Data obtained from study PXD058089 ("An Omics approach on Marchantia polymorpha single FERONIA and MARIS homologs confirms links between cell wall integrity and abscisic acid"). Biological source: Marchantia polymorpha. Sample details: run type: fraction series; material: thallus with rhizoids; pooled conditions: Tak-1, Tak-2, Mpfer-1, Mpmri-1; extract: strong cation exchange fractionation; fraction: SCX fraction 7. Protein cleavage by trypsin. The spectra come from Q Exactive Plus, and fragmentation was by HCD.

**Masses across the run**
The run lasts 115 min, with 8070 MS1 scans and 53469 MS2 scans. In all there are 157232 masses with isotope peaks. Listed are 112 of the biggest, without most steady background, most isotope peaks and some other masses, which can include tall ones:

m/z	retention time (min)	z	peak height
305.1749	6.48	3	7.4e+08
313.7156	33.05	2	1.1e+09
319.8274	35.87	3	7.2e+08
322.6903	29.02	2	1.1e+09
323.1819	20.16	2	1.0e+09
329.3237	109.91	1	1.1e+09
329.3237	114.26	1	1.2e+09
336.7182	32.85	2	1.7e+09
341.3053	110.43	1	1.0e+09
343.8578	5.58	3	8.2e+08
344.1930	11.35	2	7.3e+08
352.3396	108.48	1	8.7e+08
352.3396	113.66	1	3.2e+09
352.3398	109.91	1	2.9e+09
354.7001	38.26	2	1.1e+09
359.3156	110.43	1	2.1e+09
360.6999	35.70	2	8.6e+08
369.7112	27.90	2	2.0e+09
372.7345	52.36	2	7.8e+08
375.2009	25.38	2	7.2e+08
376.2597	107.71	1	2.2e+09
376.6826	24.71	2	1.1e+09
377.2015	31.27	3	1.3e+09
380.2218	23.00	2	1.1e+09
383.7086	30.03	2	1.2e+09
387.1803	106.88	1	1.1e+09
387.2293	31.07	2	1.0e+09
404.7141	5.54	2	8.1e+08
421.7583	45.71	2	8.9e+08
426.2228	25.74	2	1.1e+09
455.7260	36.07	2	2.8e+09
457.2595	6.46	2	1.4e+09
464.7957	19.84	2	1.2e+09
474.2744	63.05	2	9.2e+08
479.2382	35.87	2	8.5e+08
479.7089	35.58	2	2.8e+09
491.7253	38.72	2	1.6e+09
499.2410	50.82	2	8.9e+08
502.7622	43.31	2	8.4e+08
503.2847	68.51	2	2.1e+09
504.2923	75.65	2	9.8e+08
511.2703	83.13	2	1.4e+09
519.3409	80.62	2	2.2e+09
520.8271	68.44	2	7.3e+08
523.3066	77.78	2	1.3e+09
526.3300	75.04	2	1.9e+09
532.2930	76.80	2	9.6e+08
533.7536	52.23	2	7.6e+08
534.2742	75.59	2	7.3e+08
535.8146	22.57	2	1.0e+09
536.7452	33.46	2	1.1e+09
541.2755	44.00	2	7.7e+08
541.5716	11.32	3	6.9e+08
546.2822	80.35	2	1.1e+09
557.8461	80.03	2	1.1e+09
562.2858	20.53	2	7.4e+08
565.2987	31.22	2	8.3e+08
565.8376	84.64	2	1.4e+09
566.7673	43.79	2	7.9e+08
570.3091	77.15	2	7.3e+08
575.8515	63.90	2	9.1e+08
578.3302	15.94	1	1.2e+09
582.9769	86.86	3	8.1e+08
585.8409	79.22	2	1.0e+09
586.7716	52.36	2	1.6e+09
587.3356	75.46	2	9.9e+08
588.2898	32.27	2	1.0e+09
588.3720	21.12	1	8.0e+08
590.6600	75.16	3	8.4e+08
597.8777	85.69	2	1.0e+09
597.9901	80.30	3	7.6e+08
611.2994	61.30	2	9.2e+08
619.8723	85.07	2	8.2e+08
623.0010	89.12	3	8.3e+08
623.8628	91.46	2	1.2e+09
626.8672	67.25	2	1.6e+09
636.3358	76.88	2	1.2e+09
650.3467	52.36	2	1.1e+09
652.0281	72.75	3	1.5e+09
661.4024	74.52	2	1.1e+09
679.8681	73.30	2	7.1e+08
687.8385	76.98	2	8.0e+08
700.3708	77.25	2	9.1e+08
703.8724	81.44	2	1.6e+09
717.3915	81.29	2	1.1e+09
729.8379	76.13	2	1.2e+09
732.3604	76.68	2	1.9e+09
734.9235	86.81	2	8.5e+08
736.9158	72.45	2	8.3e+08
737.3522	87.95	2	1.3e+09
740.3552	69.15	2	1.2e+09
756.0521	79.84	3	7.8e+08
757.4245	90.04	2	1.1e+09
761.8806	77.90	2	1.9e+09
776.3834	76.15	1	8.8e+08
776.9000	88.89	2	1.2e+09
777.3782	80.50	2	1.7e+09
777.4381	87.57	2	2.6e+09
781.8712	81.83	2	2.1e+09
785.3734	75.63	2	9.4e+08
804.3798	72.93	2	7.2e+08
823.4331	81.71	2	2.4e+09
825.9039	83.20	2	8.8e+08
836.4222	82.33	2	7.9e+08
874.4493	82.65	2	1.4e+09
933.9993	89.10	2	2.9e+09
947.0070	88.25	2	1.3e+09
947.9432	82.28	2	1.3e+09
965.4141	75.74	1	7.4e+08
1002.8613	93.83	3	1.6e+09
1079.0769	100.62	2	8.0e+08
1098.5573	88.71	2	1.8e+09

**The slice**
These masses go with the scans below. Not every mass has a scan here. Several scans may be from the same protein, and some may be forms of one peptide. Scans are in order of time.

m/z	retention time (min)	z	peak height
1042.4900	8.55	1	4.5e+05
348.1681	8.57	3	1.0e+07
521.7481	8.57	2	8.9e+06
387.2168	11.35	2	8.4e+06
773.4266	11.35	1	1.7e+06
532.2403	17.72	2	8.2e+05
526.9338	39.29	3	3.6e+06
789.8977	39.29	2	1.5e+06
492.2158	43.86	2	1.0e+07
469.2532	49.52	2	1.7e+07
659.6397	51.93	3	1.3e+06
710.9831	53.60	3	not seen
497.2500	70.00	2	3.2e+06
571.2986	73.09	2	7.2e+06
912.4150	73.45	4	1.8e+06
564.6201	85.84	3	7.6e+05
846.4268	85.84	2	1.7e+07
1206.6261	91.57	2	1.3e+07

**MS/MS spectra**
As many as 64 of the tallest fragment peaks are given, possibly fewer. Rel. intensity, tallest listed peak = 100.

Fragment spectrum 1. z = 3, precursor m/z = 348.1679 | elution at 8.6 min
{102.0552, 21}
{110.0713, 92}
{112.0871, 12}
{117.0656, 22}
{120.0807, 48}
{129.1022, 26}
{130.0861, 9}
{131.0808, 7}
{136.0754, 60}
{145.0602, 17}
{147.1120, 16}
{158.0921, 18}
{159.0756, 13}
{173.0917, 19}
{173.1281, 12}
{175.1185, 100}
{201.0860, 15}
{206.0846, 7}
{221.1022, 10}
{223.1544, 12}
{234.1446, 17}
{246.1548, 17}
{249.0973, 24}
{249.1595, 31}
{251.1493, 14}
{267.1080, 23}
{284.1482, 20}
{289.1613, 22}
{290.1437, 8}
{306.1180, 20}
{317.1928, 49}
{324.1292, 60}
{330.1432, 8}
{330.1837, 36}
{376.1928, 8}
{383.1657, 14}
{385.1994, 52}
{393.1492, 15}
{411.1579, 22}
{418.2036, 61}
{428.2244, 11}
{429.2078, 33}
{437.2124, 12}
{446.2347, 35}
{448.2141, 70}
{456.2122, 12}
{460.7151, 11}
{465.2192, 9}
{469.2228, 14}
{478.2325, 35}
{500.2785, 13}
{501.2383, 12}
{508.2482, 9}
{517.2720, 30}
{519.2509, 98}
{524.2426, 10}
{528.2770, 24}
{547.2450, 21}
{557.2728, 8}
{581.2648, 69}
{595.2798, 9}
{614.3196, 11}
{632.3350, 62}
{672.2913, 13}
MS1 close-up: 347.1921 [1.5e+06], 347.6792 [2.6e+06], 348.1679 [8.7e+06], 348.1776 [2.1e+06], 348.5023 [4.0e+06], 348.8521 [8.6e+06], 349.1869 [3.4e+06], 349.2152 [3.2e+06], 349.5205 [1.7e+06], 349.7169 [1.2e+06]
Assignments:
y1 +R: 175.1185
y2 +D: 290.1437
y4 +TG: 448.2141
y5 +A: 519.2509
y6 +L: 632.3350
y7++ +H: 385.1994
y9++ +GE: 478.2325
b2 +SG: 145.0602
b4 +EH: 411.1579
b4++: 206.0846
b5 +L: 524.2426
b6 +A: 595.2798
y1-NH3: 158.0921
y3-NH3: 330.1432
y5-H2O: 501.2383
y6-H2O: 614.3196
y7-H2O++: 376.1928
y9-H2O++: 469.2228
b4-H2O: 393.1492
a2: 117.0656
a4: 383.1657
internal TG-CO: 131.0808
internal TG: 159.0756
internal AT: 173.0917
internal HL-CO: 223.1544
internal EH-H2O: 249.0973
internal HL: 251.1493
internal EH: 267.1080
internal GEH-H2O: 306.1180
internal GEH: 324.1292
internal GEHL: 437.2124
Imm-E: 102.0552
Imm-H: 110.0713
Imm-R-NH3: 112.0871
Possible identities:
* SGEHLATGDR, 99%
From: Serine/threonine-protein phosphatase 2A 55 kDa regulatory subunit B (AXG93_1054s1300, A0A176WPA0)

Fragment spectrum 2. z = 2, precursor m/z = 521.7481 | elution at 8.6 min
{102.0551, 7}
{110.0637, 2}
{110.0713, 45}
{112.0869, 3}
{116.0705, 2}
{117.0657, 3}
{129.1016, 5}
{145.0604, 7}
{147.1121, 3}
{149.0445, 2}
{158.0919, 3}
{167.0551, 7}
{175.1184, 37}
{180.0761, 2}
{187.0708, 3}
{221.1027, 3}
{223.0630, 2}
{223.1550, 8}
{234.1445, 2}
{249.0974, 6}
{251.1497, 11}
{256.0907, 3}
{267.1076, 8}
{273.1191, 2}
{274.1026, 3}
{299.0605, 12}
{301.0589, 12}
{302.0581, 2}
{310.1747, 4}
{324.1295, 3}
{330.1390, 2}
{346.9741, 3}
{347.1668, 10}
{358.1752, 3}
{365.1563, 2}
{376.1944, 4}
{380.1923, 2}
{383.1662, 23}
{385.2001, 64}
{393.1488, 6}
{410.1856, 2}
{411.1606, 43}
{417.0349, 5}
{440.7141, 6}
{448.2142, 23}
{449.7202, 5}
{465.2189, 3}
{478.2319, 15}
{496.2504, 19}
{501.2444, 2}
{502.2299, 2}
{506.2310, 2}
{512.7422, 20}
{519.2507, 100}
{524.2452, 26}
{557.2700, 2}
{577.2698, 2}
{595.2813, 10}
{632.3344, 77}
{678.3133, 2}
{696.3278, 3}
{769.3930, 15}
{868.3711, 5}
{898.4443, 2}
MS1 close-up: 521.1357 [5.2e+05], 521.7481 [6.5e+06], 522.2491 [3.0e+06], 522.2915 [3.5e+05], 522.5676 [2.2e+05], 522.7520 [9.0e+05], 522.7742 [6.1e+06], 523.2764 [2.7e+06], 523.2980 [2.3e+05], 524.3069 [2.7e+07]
Same neutral mass as scan 1, at another charge and at about the same time. The peaks in common include scan 1's b5, b6, y1, y4, y5, y6, y7++ and y9++.
Assignments:
y1 +R: 175.1184
y3 +GD: 347.1668
y4 +T: 448.2142
y5 +A: 519.2507
y6 +L: 632.3344
y7 +H: 769.3930
y7++: 385.2001
y8++ +E: 449.7202
y9++ +G: 478.2319
b2 +SG: 145.0604
b3 +E: 274.1026
b4 +H: 411.1606
b5 +L: 524.2452
b6 +A: 595.2813
b7 +T: 696.3278
b9 +GD: 868.3711
y1-NH3: 158.0919
y2-NH3: 273.1191
y3-NH3: 330.1390
y5-H2O: 501.2444
y7-H2O++: 376.1944
y8-H2O++: 440.7141
b3-H2O: 256.0907
b4-H2O: 393.1488
b5-H2O: 506.2310
b6-H2O: 577.2698
b7-H2O: 678.3133
a2: 117.0657
a4: 383.1662
a5: 496.2504
prec-H2O++: 512.7422
internal GE: 187.0708
internal HL-CO: 223.1550
internal EH-H2O: 249.0974
internal HL: 251.1497
internal EH: 267.1076
internal GEH: 324.1295
internal EHL: 380.1923
Imm-E: 102.0551
Imm-H: 110.0713
Imm-R-NH3: 112.0869
Possible identities:
* SGEHLATGDR, 99%
From: Serine/threonine-protein phosphatase 2A 55 kDa regulatory subunit B (AXG93_1054s1300, A0A176WPA0)

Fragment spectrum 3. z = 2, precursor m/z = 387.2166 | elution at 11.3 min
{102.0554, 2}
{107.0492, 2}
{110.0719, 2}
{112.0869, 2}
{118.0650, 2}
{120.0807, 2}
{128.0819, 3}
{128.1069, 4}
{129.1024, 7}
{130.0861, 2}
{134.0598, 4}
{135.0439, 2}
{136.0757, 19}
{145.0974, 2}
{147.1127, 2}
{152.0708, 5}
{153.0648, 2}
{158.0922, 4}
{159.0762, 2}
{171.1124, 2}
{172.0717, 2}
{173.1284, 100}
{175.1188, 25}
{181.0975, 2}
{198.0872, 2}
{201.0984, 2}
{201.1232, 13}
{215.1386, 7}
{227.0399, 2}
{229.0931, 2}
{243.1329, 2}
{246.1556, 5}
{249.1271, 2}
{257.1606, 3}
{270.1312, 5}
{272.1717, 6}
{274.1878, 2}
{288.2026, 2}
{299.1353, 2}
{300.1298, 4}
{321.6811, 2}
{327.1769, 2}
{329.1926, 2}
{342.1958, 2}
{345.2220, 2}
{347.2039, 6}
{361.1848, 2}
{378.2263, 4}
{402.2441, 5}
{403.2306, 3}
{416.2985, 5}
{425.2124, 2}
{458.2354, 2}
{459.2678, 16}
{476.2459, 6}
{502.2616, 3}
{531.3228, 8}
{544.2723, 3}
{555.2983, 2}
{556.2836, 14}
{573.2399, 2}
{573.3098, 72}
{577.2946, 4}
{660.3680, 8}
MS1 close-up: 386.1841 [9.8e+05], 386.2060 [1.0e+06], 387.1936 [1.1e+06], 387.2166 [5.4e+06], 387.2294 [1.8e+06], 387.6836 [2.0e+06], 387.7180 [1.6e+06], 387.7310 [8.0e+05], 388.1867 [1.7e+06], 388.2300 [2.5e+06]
Assignments:
y1 +R: 175.1188
y2 +V: 274.1878
y3 +A: 345.2220
y4 +G: 402.2441
y5 +G: 459.2678
y6 +N: 573.3098
b2 +SI: 201.1232
y1-NH3: 158.0922
y2-NH3: 257.1606
y6-NH3: 556.2836
a2: 173.1284
internal AV: 171.1124
internal NG: 172.0717
internal NGG: 229.0931
internal NGGA: 300.1298
Imm-R-NH3: 112.0869
Possible identities:
* SINGGAVR, 99%
From: Serine/threonine-protein phosphatase 2A 55 kDa regulatory subunit B (AXG93_1054s1300, A0A176WPA0)

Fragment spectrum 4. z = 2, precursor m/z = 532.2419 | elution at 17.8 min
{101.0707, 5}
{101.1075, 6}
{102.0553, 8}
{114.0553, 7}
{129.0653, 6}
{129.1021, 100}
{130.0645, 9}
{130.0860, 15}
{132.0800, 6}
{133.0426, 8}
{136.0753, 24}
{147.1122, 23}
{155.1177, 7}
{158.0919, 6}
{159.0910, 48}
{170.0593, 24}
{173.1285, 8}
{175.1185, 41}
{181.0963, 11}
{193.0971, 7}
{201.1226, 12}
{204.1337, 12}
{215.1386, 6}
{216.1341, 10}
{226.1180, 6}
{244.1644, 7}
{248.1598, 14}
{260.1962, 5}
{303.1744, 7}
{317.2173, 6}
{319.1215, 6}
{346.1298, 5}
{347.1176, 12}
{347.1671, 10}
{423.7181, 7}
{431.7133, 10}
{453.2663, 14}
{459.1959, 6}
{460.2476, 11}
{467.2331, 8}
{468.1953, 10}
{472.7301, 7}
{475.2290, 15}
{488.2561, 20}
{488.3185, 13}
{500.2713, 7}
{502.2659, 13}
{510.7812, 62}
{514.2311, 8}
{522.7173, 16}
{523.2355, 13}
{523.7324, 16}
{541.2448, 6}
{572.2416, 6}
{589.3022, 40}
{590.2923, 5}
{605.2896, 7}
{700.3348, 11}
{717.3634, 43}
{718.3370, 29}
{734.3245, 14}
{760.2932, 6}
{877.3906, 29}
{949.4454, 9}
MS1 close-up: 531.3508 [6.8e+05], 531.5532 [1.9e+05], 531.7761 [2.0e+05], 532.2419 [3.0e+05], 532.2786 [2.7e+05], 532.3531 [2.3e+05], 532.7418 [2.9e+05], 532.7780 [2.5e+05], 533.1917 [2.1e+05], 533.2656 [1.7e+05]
Assignments:
y1 +R: 175.1185
y3 +GA: 303.1744
y5 +AN: 488.2561
y6 +T: 589.3022
y7 +Q: 717.3634
y8 +C(+57.02): 877.3906
b2 +WC(+57.02): 347.1176
y1-NH3: 158.0919
y7-NH3: 700.3348
a2: 319.1215
prec-H2O++: 523.2355
prec-NH3++: 523.7324
Imm-Q: 101.0707
Imm-C(cam): 133.0426
Imm-W: 159.0910
Possible identities:
* WC(+57.02)QTANGAR, 99%
From: Serine/threonine-protein phosphatase 2A 55 kDa regulatory subunit B (AXG93_1054s1300, A0A176WPA0)

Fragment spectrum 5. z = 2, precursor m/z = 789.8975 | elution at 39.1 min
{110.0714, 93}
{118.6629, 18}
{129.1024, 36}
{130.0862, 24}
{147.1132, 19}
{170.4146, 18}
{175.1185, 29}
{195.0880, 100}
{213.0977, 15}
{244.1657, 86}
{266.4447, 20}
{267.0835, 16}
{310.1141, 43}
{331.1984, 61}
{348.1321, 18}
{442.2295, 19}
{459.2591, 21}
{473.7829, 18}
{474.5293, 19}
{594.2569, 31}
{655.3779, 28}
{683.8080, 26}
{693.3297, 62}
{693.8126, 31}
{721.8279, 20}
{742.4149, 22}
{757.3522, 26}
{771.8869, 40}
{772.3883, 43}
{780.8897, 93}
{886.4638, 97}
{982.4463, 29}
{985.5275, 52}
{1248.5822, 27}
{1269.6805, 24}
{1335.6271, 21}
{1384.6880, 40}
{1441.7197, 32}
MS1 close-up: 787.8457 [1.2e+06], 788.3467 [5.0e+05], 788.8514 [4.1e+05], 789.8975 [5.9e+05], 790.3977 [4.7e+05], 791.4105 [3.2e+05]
Assignments:
y1 +K: 147.1132
y2 +P: 244.1657
y3 +S: 331.1984
y4 +Q: 459.2591
y6 +PV: 655.3779
y7 +S: 742.4149
y9 +GS: 886.4638
y10 +V: 985.5275
y13 +GNL: 1269.6805
y15 +GN(+0.98): 1441.7197
b2 +HG: 195.0880
b3 +N(+0.98): 310.1141
b6 +GNL: 594.2569
b7 +V: 693.3297
b13: 1248.5822
b14 +S: 1335.6271
y1-H2O: 129.1024
y1-NH3: 130.0862
y4-NH3: 442.2295
prec-H2O++: 780.8897
Imm-H: 110.0714
Possible identities:
* HGN(+0.98)GNLVGSSPVQSPK, 99%
From: Serine/threonine-protein phosphatase 2A 55 kDa regulatory subunit B (AXG93_1054s1300, A0A176WPA0)

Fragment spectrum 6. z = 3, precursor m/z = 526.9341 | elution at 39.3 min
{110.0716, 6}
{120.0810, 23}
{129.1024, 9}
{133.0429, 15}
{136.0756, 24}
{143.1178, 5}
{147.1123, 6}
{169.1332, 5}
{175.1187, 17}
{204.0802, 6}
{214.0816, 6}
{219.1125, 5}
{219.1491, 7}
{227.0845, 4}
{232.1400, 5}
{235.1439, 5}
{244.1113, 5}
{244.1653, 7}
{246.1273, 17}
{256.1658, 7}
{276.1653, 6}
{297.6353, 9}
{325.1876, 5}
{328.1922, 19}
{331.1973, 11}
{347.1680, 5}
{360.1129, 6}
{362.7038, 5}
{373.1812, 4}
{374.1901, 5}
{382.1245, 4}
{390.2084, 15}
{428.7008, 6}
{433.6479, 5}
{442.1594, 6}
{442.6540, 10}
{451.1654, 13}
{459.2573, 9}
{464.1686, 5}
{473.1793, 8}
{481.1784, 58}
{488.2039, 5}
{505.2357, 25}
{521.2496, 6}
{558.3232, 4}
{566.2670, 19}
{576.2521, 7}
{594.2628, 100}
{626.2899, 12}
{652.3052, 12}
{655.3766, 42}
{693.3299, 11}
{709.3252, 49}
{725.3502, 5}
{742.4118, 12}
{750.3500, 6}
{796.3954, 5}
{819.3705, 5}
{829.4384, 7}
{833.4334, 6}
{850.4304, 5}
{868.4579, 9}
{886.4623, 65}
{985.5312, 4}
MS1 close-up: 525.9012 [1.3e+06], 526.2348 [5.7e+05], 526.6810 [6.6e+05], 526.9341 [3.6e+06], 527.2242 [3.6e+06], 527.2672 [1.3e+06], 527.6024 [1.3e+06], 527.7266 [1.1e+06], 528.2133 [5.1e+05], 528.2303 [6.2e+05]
Same neutral mass as scan 5, at another charge and at about the same time. The peaks in common include scan 5's y1, y2, y3, y4, y6, y7, y9 and y10.
Assignments:
y1 +K: 147.1123
y2 +P: 244.1653
y3 +S: 331.1973
y4 +Q: 459.2573
y5 +V: 558.3232
y6 +P: 655.3766
y6++: 328.1922
y7 +S: 742.4118
y8 +S: 829.4384
y9 +G: 886.4623
y10 +V: 985.5312
b5: 481.1784
b6 +L: 594.2628
b6++: 297.6353
b7 +V: 693.3299
b7++: 347.1680
b8 +G: 750.3500
y1-H2O: 129.1024
y7-H2O++: 362.7038
y9-H2O: 868.4579
b6-H2O: 576.2521
b9-H2O: 819.3705
a6: 566.2670
internal PVQ: 325.1876
Imm-H: 110.0716
Possible identities:
* HGN(+0.98)GNLVGSSPVQSPK, 75%
* HGNGN(+0.98)LVGSSPVQSPK, 20%
Localization is not certain.
From: Serine/threonine-protein phosphatase 2A 55 kDa regulatory subunit B (AXG93_1054s1300, A0A176WPA0)

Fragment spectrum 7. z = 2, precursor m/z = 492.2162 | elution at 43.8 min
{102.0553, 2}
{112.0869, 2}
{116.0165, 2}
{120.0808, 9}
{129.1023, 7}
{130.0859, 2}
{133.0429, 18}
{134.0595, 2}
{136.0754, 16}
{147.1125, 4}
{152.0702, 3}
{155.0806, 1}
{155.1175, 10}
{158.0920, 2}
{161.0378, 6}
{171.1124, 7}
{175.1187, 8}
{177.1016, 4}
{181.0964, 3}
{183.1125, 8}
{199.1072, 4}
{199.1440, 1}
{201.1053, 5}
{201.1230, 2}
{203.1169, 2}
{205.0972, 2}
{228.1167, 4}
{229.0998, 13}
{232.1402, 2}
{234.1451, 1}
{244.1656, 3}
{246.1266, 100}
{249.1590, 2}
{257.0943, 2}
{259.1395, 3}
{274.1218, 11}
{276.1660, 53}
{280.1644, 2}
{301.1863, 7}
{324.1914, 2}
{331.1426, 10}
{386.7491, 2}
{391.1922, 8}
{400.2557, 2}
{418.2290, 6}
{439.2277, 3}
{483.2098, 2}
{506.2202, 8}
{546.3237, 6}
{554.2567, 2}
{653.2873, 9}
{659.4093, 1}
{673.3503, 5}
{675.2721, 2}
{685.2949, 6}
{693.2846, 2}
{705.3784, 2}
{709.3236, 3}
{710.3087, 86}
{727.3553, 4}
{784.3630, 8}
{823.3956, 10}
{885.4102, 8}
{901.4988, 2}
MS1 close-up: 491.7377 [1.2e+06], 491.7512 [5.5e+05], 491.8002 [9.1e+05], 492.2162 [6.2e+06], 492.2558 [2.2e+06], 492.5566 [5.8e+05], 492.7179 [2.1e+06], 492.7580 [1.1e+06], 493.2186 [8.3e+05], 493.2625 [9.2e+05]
Assignments: none made
Possible identities: unassigned

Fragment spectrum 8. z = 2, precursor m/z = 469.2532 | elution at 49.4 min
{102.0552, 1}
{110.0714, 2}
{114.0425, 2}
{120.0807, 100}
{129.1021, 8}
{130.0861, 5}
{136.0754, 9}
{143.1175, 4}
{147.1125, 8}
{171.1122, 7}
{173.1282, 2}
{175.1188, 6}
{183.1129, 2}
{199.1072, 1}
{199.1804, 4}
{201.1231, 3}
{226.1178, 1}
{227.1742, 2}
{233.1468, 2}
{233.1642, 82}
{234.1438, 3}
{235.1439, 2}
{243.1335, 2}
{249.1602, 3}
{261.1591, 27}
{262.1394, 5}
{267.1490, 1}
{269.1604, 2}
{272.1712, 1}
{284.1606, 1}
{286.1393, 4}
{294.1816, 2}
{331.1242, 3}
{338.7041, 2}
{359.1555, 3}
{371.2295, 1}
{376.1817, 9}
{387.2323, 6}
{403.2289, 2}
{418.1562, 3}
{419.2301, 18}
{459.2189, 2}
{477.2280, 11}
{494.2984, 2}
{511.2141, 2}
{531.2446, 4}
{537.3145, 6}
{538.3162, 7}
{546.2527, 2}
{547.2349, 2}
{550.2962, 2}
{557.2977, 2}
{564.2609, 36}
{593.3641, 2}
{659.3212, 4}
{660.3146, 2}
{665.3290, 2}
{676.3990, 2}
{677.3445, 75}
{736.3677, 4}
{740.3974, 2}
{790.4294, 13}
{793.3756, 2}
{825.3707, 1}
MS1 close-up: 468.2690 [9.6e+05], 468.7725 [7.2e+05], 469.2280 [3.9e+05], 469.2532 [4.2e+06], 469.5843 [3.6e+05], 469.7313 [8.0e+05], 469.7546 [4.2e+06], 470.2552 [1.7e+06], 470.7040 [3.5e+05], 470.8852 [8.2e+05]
Assignments:
y1 +K: 147.1125
y2 +D: 262.1394
y3 +N: 376.1817
y4 +T: 477.2280
y5 +S: 564.2609
y6 +L: 677.3445
y7 +L: 790.4294
b2 +FL: 261.1591
y1-H2O: 129.1021
y1-NH3: 130.0861
y3-NH3: 359.1555
y4-H2O: 459.2189
y5-H2O: 546.2527
y5-NH3: 547.2349
y6-NH3: 660.3146
a2: 233.1642
internal LS-CO: 173.1282
internal LS-H2O: 183.1129
internal LL-CO: 199.1804
internal LS: 201.1231
internal LL: 227.1742
internal TND: 331.1242
internal STND: 418.1562
Imm-F: 120.0807
Possible identities:
* FLLSTNDK, 99%
From: Serine/threonine-protein phosphatase 2A 55 kDa regulatory subunit B (AXG93_1054s1300, A0A176WPA0)

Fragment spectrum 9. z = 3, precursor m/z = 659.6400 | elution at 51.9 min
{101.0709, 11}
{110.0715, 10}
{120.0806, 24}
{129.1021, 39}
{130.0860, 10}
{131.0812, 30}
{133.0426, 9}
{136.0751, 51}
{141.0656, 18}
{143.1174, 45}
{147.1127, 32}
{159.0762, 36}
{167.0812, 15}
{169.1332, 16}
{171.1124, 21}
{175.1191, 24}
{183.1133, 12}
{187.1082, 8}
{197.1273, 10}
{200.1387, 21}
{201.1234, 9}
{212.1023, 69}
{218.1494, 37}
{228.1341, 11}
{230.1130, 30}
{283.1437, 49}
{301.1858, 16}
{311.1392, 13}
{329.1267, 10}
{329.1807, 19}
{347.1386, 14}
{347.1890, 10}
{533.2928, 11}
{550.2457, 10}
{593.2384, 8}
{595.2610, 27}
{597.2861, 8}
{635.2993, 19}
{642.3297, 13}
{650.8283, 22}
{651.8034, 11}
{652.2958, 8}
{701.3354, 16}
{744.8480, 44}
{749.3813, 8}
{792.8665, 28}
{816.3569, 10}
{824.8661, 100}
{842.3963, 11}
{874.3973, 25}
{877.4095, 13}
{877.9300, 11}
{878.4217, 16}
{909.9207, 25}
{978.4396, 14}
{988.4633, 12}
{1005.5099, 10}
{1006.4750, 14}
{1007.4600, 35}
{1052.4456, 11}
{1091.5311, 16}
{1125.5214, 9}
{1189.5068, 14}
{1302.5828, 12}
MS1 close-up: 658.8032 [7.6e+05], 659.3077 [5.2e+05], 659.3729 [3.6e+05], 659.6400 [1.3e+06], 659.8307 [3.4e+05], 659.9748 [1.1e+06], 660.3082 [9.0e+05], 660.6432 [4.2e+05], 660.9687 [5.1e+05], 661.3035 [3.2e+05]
Assignments:
y1 +K: 147.1127
y2 +A: 218.1494
y3 +E: 347.1890
y5 +SV: 533.2928
y9: 1052.4456
y10 +H: 1189.5068
y10++: 595.2610
y11 +L: 1302.5828
y11++: 651.8034
y12++ +V: 701.3354
y13++ +S: 744.8480
y14++ +C(+57.02): 824.8661
y15++ +V: 874.3973
y16++ +A: 909.9207
b2 +AS: 159.0762
b3 +A: 230.1130
b4 +V: 329.1807
y1-H2O: 129.1021
y1-NH3: 130.0860
y2-H2O: 200.1387
y2-NH3: 201.1234
y10-CH4SO: 1125.5214
y14-CH4SO++: 792.8665
y14-NH3++: 816.3569
y15-CH4SO++: 842.3963
b2-H2O: 141.0656
b3-H2O: 212.1023
a2: 131.0812
a4: 301.1858
internal AV-CO: 143.1174
internal AV: 171.1124
internal SV: 187.1082
internal VC(+57.02)S-H2O: 329.1267
internal VC(+57.02)S: 347.1386
Imm-H: 110.0715
Imm-C(cam): 133.0426
Possible identities:
* ASAVC(+57.02)SVLHEM(+15.99)NESVEAK, 99%
From: NEDD8-activating enzyme E1 regulatory subunit (Mp_1g05130, A0AAF6ALN7)

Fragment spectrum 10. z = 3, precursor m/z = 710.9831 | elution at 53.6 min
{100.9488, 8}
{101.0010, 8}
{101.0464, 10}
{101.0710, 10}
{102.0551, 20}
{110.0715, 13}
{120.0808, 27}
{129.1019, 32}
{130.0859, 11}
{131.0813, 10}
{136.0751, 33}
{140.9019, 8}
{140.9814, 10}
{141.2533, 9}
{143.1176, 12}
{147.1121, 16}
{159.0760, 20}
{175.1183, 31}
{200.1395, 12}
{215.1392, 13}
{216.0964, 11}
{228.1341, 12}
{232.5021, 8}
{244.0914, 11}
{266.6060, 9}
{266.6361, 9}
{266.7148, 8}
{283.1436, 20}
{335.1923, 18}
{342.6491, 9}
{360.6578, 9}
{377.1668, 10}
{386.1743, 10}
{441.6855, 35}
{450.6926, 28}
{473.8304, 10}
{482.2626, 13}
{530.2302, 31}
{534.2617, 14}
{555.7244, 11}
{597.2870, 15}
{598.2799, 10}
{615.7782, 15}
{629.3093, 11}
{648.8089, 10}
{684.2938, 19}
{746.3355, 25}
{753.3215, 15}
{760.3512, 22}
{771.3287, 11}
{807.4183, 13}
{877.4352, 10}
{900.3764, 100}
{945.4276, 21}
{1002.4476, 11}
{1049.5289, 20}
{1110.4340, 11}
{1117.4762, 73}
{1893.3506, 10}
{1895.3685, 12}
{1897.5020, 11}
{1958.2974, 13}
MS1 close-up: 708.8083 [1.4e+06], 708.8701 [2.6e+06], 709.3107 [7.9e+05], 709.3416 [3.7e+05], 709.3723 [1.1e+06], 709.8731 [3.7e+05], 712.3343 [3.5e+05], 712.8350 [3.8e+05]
Assignments:
y1 +K: 147.1121
y3 +TS: 335.1923
y4 +F: 482.2626
y5 +D: 597.2870
y6 +Y: 760.3512
y8 +GQ: 945.4276
y9 +G: 1002.4476
y10 +N(+0.98): 1117.4762
y11++ +I: 615.7782
b6: 530.2302
b9 +PGS: 771.3287
b9++: 386.1743
b10 +E: 900.3764
b10++: 450.6926
y1-H2O: 129.1019
y1-NH3: 130.0859
b9-H2O: 753.3215
b9-H2O++: 377.1668
b10-H2O++: 441.6855
Imm-Q: 101.0710
Imm-E: 102.0551
Imm-F: 120.0808
Imm-Y: 136.0751
Possible identities:
* GRGGDSPGSEIN(+0.98)GGQYDFTSK picked at isotope +1, 90%
From: Serine/threonine-protein phosphatase 2A 55 kDa regulatory subunit B (AXG93_1054s1300, A0A176WPA0)

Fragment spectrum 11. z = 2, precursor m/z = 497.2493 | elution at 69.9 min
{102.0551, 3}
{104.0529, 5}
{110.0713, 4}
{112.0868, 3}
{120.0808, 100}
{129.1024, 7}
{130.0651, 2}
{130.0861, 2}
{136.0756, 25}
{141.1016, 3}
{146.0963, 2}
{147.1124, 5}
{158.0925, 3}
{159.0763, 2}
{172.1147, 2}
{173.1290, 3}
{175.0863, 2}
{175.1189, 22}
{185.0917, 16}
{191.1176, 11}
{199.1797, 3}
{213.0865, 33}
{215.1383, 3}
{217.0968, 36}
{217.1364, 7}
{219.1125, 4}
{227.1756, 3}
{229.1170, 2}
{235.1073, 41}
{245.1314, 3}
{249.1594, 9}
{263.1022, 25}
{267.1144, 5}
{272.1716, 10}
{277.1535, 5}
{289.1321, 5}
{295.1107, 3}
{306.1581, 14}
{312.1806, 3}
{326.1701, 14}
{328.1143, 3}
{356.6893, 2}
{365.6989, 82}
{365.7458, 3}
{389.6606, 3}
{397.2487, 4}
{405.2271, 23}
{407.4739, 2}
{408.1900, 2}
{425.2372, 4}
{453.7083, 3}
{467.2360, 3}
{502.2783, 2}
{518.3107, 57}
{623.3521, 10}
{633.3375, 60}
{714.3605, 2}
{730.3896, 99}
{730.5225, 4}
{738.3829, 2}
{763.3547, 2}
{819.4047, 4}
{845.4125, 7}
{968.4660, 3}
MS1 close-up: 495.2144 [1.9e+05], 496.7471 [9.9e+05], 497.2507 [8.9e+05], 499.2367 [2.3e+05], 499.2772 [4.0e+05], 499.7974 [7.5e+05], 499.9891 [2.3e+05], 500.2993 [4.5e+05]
Assignments:
y1 +R: 175.1189
y2 +M: 306.1581
y3 +V: 405.2271
y4 +L: 518.3107
y5 +D: 633.3375
y6 +P: 730.3896
y6++: 365.6989
y7 +D: 845.4125
b2 +FD: 263.1022
y1-NH3: 158.0925
y2-NH3: 289.1321
y6-H2O++: 356.6893
a2: 235.1073
internal DP-CO: 185.0917
internal DP: 213.0865
internal DL: 229.1170
internal PDL: 326.1701
internal DPD: 328.1143
internal PDLV: 425.2372
Imm-M: 104.0529
Imm-R-NH3: 112.0868
Imm-F: 120.0808
Possible identities:
* FDPDLVMR picked at isotope +1, 99%
From: 5'-nucleotidase (AXG93_949s1090, A0A176VYN2)

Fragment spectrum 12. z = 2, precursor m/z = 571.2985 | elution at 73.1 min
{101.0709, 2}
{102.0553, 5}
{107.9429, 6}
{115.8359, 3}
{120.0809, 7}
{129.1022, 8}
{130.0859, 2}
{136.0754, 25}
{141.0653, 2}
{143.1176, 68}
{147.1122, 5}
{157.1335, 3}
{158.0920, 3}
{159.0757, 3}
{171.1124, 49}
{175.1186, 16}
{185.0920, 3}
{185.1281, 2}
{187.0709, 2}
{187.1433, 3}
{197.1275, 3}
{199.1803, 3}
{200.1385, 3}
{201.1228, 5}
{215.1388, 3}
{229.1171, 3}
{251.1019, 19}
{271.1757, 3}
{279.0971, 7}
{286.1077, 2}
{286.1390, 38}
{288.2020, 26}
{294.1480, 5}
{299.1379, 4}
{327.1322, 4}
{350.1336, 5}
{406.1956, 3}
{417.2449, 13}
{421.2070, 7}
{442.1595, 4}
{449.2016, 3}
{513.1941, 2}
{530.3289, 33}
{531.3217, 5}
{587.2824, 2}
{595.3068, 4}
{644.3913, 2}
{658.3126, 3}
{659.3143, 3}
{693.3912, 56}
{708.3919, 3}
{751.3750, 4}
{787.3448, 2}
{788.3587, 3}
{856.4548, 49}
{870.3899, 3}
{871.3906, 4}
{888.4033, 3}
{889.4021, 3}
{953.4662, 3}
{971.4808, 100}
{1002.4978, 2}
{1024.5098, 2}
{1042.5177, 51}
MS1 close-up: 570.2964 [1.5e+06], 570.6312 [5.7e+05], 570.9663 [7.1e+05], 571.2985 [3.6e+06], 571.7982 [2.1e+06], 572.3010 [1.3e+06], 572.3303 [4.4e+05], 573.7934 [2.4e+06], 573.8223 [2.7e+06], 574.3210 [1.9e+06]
Assignments:
y1 +R: 175.1186
y2 +L: 288.2020
y3 +E: 417.2449
y4 +L: 530.3289
y5 +Y: 693.3912
y6 +Y: 856.4548
y7 +D: 971.4808
y8 +A: 1042.5177
b2 +VA: 171.1124
b3 +D: 286.1390
b4 +Y: 449.2016
y1-NH3: 158.0920
y2-NH3: 271.1757
y7-H2O: 953.4662
y8-H2O: 1024.5098
a2: 143.1176
a4: 421.2070
internal AD-CO: 159.0757
internal AD: 187.0709
internal DY-CO: 251.1019
internal DY: 279.0971
internal YY-CO: 299.1379
internal YY: 327.1322
internal ADY: 350.1336
internal YLE: 406.1956
internal DYY: 442.1595
internal ADYY: 513.1941
Imm-E: 102.0553
Imm-Y: 136.0754
Possible identities:
* VADYYLELR, 99%
From: Mitochondrial import inner membrane translocase subunit TIM50 (AXG93_3491s1140, A0A176VPG0)
Another precursor seems to contribute: ERDVSAETLLTTVM(+15.99)K (3+), giving y1 147.1122, y2 294.1480, y5 595.3068, b6 658.3126, y6 708.3919, b8 888.4033

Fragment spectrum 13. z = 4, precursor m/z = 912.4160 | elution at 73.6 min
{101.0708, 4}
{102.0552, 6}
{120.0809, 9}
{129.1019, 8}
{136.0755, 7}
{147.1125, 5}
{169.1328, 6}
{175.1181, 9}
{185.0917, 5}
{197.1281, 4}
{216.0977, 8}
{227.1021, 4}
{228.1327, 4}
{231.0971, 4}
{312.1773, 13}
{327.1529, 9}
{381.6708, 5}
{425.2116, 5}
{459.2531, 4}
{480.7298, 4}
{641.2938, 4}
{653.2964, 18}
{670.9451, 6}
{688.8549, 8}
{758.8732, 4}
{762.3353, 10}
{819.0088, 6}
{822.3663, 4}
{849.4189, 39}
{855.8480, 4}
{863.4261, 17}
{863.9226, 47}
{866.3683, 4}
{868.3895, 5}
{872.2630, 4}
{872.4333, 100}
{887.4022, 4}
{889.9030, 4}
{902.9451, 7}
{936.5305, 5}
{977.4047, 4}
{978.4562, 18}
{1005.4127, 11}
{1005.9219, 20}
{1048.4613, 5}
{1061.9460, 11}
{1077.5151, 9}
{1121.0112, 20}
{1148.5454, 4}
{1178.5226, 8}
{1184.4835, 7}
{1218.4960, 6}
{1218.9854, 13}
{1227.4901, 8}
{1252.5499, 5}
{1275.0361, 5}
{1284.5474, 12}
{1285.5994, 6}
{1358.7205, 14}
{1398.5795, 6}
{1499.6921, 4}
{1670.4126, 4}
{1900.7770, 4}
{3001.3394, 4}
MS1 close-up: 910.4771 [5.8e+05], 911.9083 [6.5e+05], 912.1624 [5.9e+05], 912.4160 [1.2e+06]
Assignments:
y1 +R: 175.1181
y2 +H: 312.1773
y5 +PED: 653.2964
y5++: 327.1529
y7 +PV: 849.4189
y7++: 425.2116
y8 +E: 978.4562
y9 +V: 1077.5151
y31++++: 889.9030
b2 +SQ: 216.0977
b18++: 1005.4127
b19++ +I: 1061.9460
b22++ +EDS: 1227.4901
y8-H2O++: 480.7298
b22-H2O++: 1218.4960
b22-NH3++: 1218.9854
b23-H2O++: 1275.0361
Imm-Q: 101.0708
Imm-E: 102.0552
b18++ M+1: 1005.9219
Possible identities:
* SQSQTLAHDC(+57.02)DTHEVENGIEDSLVEPVPEDHR picked at isotope +3, 80%
* something else, 20%
From: 5'-nucleotidase (AXG93_949s1090, A0A176VYN2), if the peptide is right

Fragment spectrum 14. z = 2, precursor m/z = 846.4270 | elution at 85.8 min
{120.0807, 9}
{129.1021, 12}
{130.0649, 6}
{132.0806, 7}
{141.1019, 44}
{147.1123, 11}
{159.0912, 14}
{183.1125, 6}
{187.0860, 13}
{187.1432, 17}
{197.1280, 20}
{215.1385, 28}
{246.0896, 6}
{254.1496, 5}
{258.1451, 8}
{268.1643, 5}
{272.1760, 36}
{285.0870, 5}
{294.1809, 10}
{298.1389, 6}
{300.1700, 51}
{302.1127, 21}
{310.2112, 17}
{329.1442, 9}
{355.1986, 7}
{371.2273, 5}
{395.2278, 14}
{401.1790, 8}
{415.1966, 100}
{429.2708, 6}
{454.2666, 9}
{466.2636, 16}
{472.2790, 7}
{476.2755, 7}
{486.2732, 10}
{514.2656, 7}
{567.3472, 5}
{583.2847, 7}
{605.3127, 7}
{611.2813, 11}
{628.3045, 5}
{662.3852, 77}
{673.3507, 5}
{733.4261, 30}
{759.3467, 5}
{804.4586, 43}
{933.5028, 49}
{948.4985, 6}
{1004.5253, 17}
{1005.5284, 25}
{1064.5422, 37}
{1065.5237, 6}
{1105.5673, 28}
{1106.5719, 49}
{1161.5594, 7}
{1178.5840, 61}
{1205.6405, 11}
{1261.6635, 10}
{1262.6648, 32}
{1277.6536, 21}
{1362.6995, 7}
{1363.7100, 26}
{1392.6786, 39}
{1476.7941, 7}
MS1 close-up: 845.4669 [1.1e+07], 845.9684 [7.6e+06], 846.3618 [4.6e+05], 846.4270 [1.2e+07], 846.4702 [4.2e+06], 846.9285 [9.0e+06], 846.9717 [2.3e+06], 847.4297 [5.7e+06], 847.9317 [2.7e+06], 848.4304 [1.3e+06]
Assignments:
y1 +K: 147.1123
y2 +F: 294.1809
y3 +T: 395.2278
y4 +A: 466.2636
y6 +PV: 662.3852
y7 +A: 733.4261
y8 +A: 804.4586
y9 +E: 933.5028
y10 +M: 1064.5422
y11 +N: 1178.5840
y12 +V: 1277.6536
y13 +D: 1392.6786
b2 +LW: 300.1700
b3 +D: 415.1966
b4 +V: 514.2656
b5 +N: 628.3045
b6 +M: 759.3467
y1-H2O: 129.1021
y11-NH3: 1161.5594
b5-NH3: 611.2813
a2: 272.1760
a4: 486.2732
internal PV: 197.1280
internal NM: 246.0896
internal APV: 268.1643
internal WD: 302.1127
internal DVN: 329.1442
internal WDV: 401.1790
Imm-F: 120.0807
Imm-W: 159.0912
Possible identities:
* LWDVNMEAAPVATFK, 99%
From: Serine/threonine-protein phosphatase 2A 55 kDa regulatory subunit B (AXG93_1054s1300, A0A176WPA0)

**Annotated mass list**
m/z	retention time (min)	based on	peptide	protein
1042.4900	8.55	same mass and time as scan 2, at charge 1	SGEHLATGDR	Serine/threonine-protein phosphatase 2A 55 kDa regulatory subunit B (A0A176WPA0)
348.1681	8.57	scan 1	SGEHLATGDR	Serine/threonine-protein phosphatase 2A 55 kDa regulatory subunit B (A0A176WPA0)
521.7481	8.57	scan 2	SGEHLATGDR	Serine/threonine-protein phosphatase 2A 55 kDa regulatory subunit B (A0A176WPA0)
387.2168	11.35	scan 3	SINGGAVR	Serine/threonine-protein phosphatase 2A 55 kDa regulatory subunit B (A0A176WPA0)
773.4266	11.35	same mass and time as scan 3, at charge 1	SINGGAVR	Serine/threonine-protein phosphatase 2A 55 kDa regulatory subunit B (A0A176WPA0)
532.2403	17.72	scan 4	WC(+57.02)QTANGAR	Serine/threonine-protein phosphatase 2A 55 kDa regulatory subunit B (A0A176WPA0)
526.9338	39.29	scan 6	HGN(+0.98)GNLVGSSPVQSPK (site uncertain)	Serine/threonine-protein phosphatase 2A 55 kDa regulatory subunit B (A0A176WPA0)
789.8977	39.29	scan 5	HGN(+0.98)GNLVGSSPVQSPK	Serine/threonine-protein phosphatase 2A 55 kDa regulatory subunit B (A0A176WPA0)
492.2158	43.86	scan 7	not assigned	-
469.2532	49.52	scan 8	FLLSTNDK	Serine/threonine-protein phosphatase 2A 55 kDa regulatory subunit B (A0A176WPA0)
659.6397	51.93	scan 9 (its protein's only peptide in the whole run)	ASAVC(+57.02)SVLHEM(+15.99)NESVEAK	NEDD8-activating enzyme E1 regulatory subunit (A0AAF6ALN7) (rests on one peptide)
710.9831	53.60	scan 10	GRGGDSPGSEIN(+0.98)GGQYDFTSK picked at isotope +1	Serine/threonine-protein phosphatase 2A 55 kDa regulatory subunit B (A0A176WPA0)
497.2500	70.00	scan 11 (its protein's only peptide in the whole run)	FDPDLVMR picked at isotope +1	5'-nucleotidase (A0A176VYN2) (rests on one peptide)
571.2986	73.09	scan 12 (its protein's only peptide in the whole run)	VADYYLELR	Mitochondrial import inner membrane translocase subunit TIM50 (A0A176VPG0) (rests on one peptide)
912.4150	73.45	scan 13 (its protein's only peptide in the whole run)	SQSQTLAHDC(+57.02)DTHEVENGIEDSLVEPVPEDHR picked at isotope +3 (uncertain)	5'-nucleotidase (A0A176VYN2), if the peptide is right (rests on one peptide)
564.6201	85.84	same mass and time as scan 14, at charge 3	LWDVNMEAAPVATFK	Serine/threonine-protein phosphatase 2A 55 kDa regulatory subunit B (A0A176WPA0)
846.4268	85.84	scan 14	LWDVNMEAAPVATFK	Serine/threonine-protein phosphatase 2A 55 kDa regulatory subunit B (A0A176WPA0)
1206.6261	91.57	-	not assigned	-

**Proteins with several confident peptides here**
- Scans 1, 2, 3, 4, 5, 6, 8, 10 and 14: 7 peptides of Serine/threonine-protein phosphatase 2A 55 kDa regulatory subunit B (AXG93_1054s1300, A0A176WPA0). These scans cover residues 51-60, 124-140, 166-181, 188-195, 373-387 and 476-496 of its 522 residues.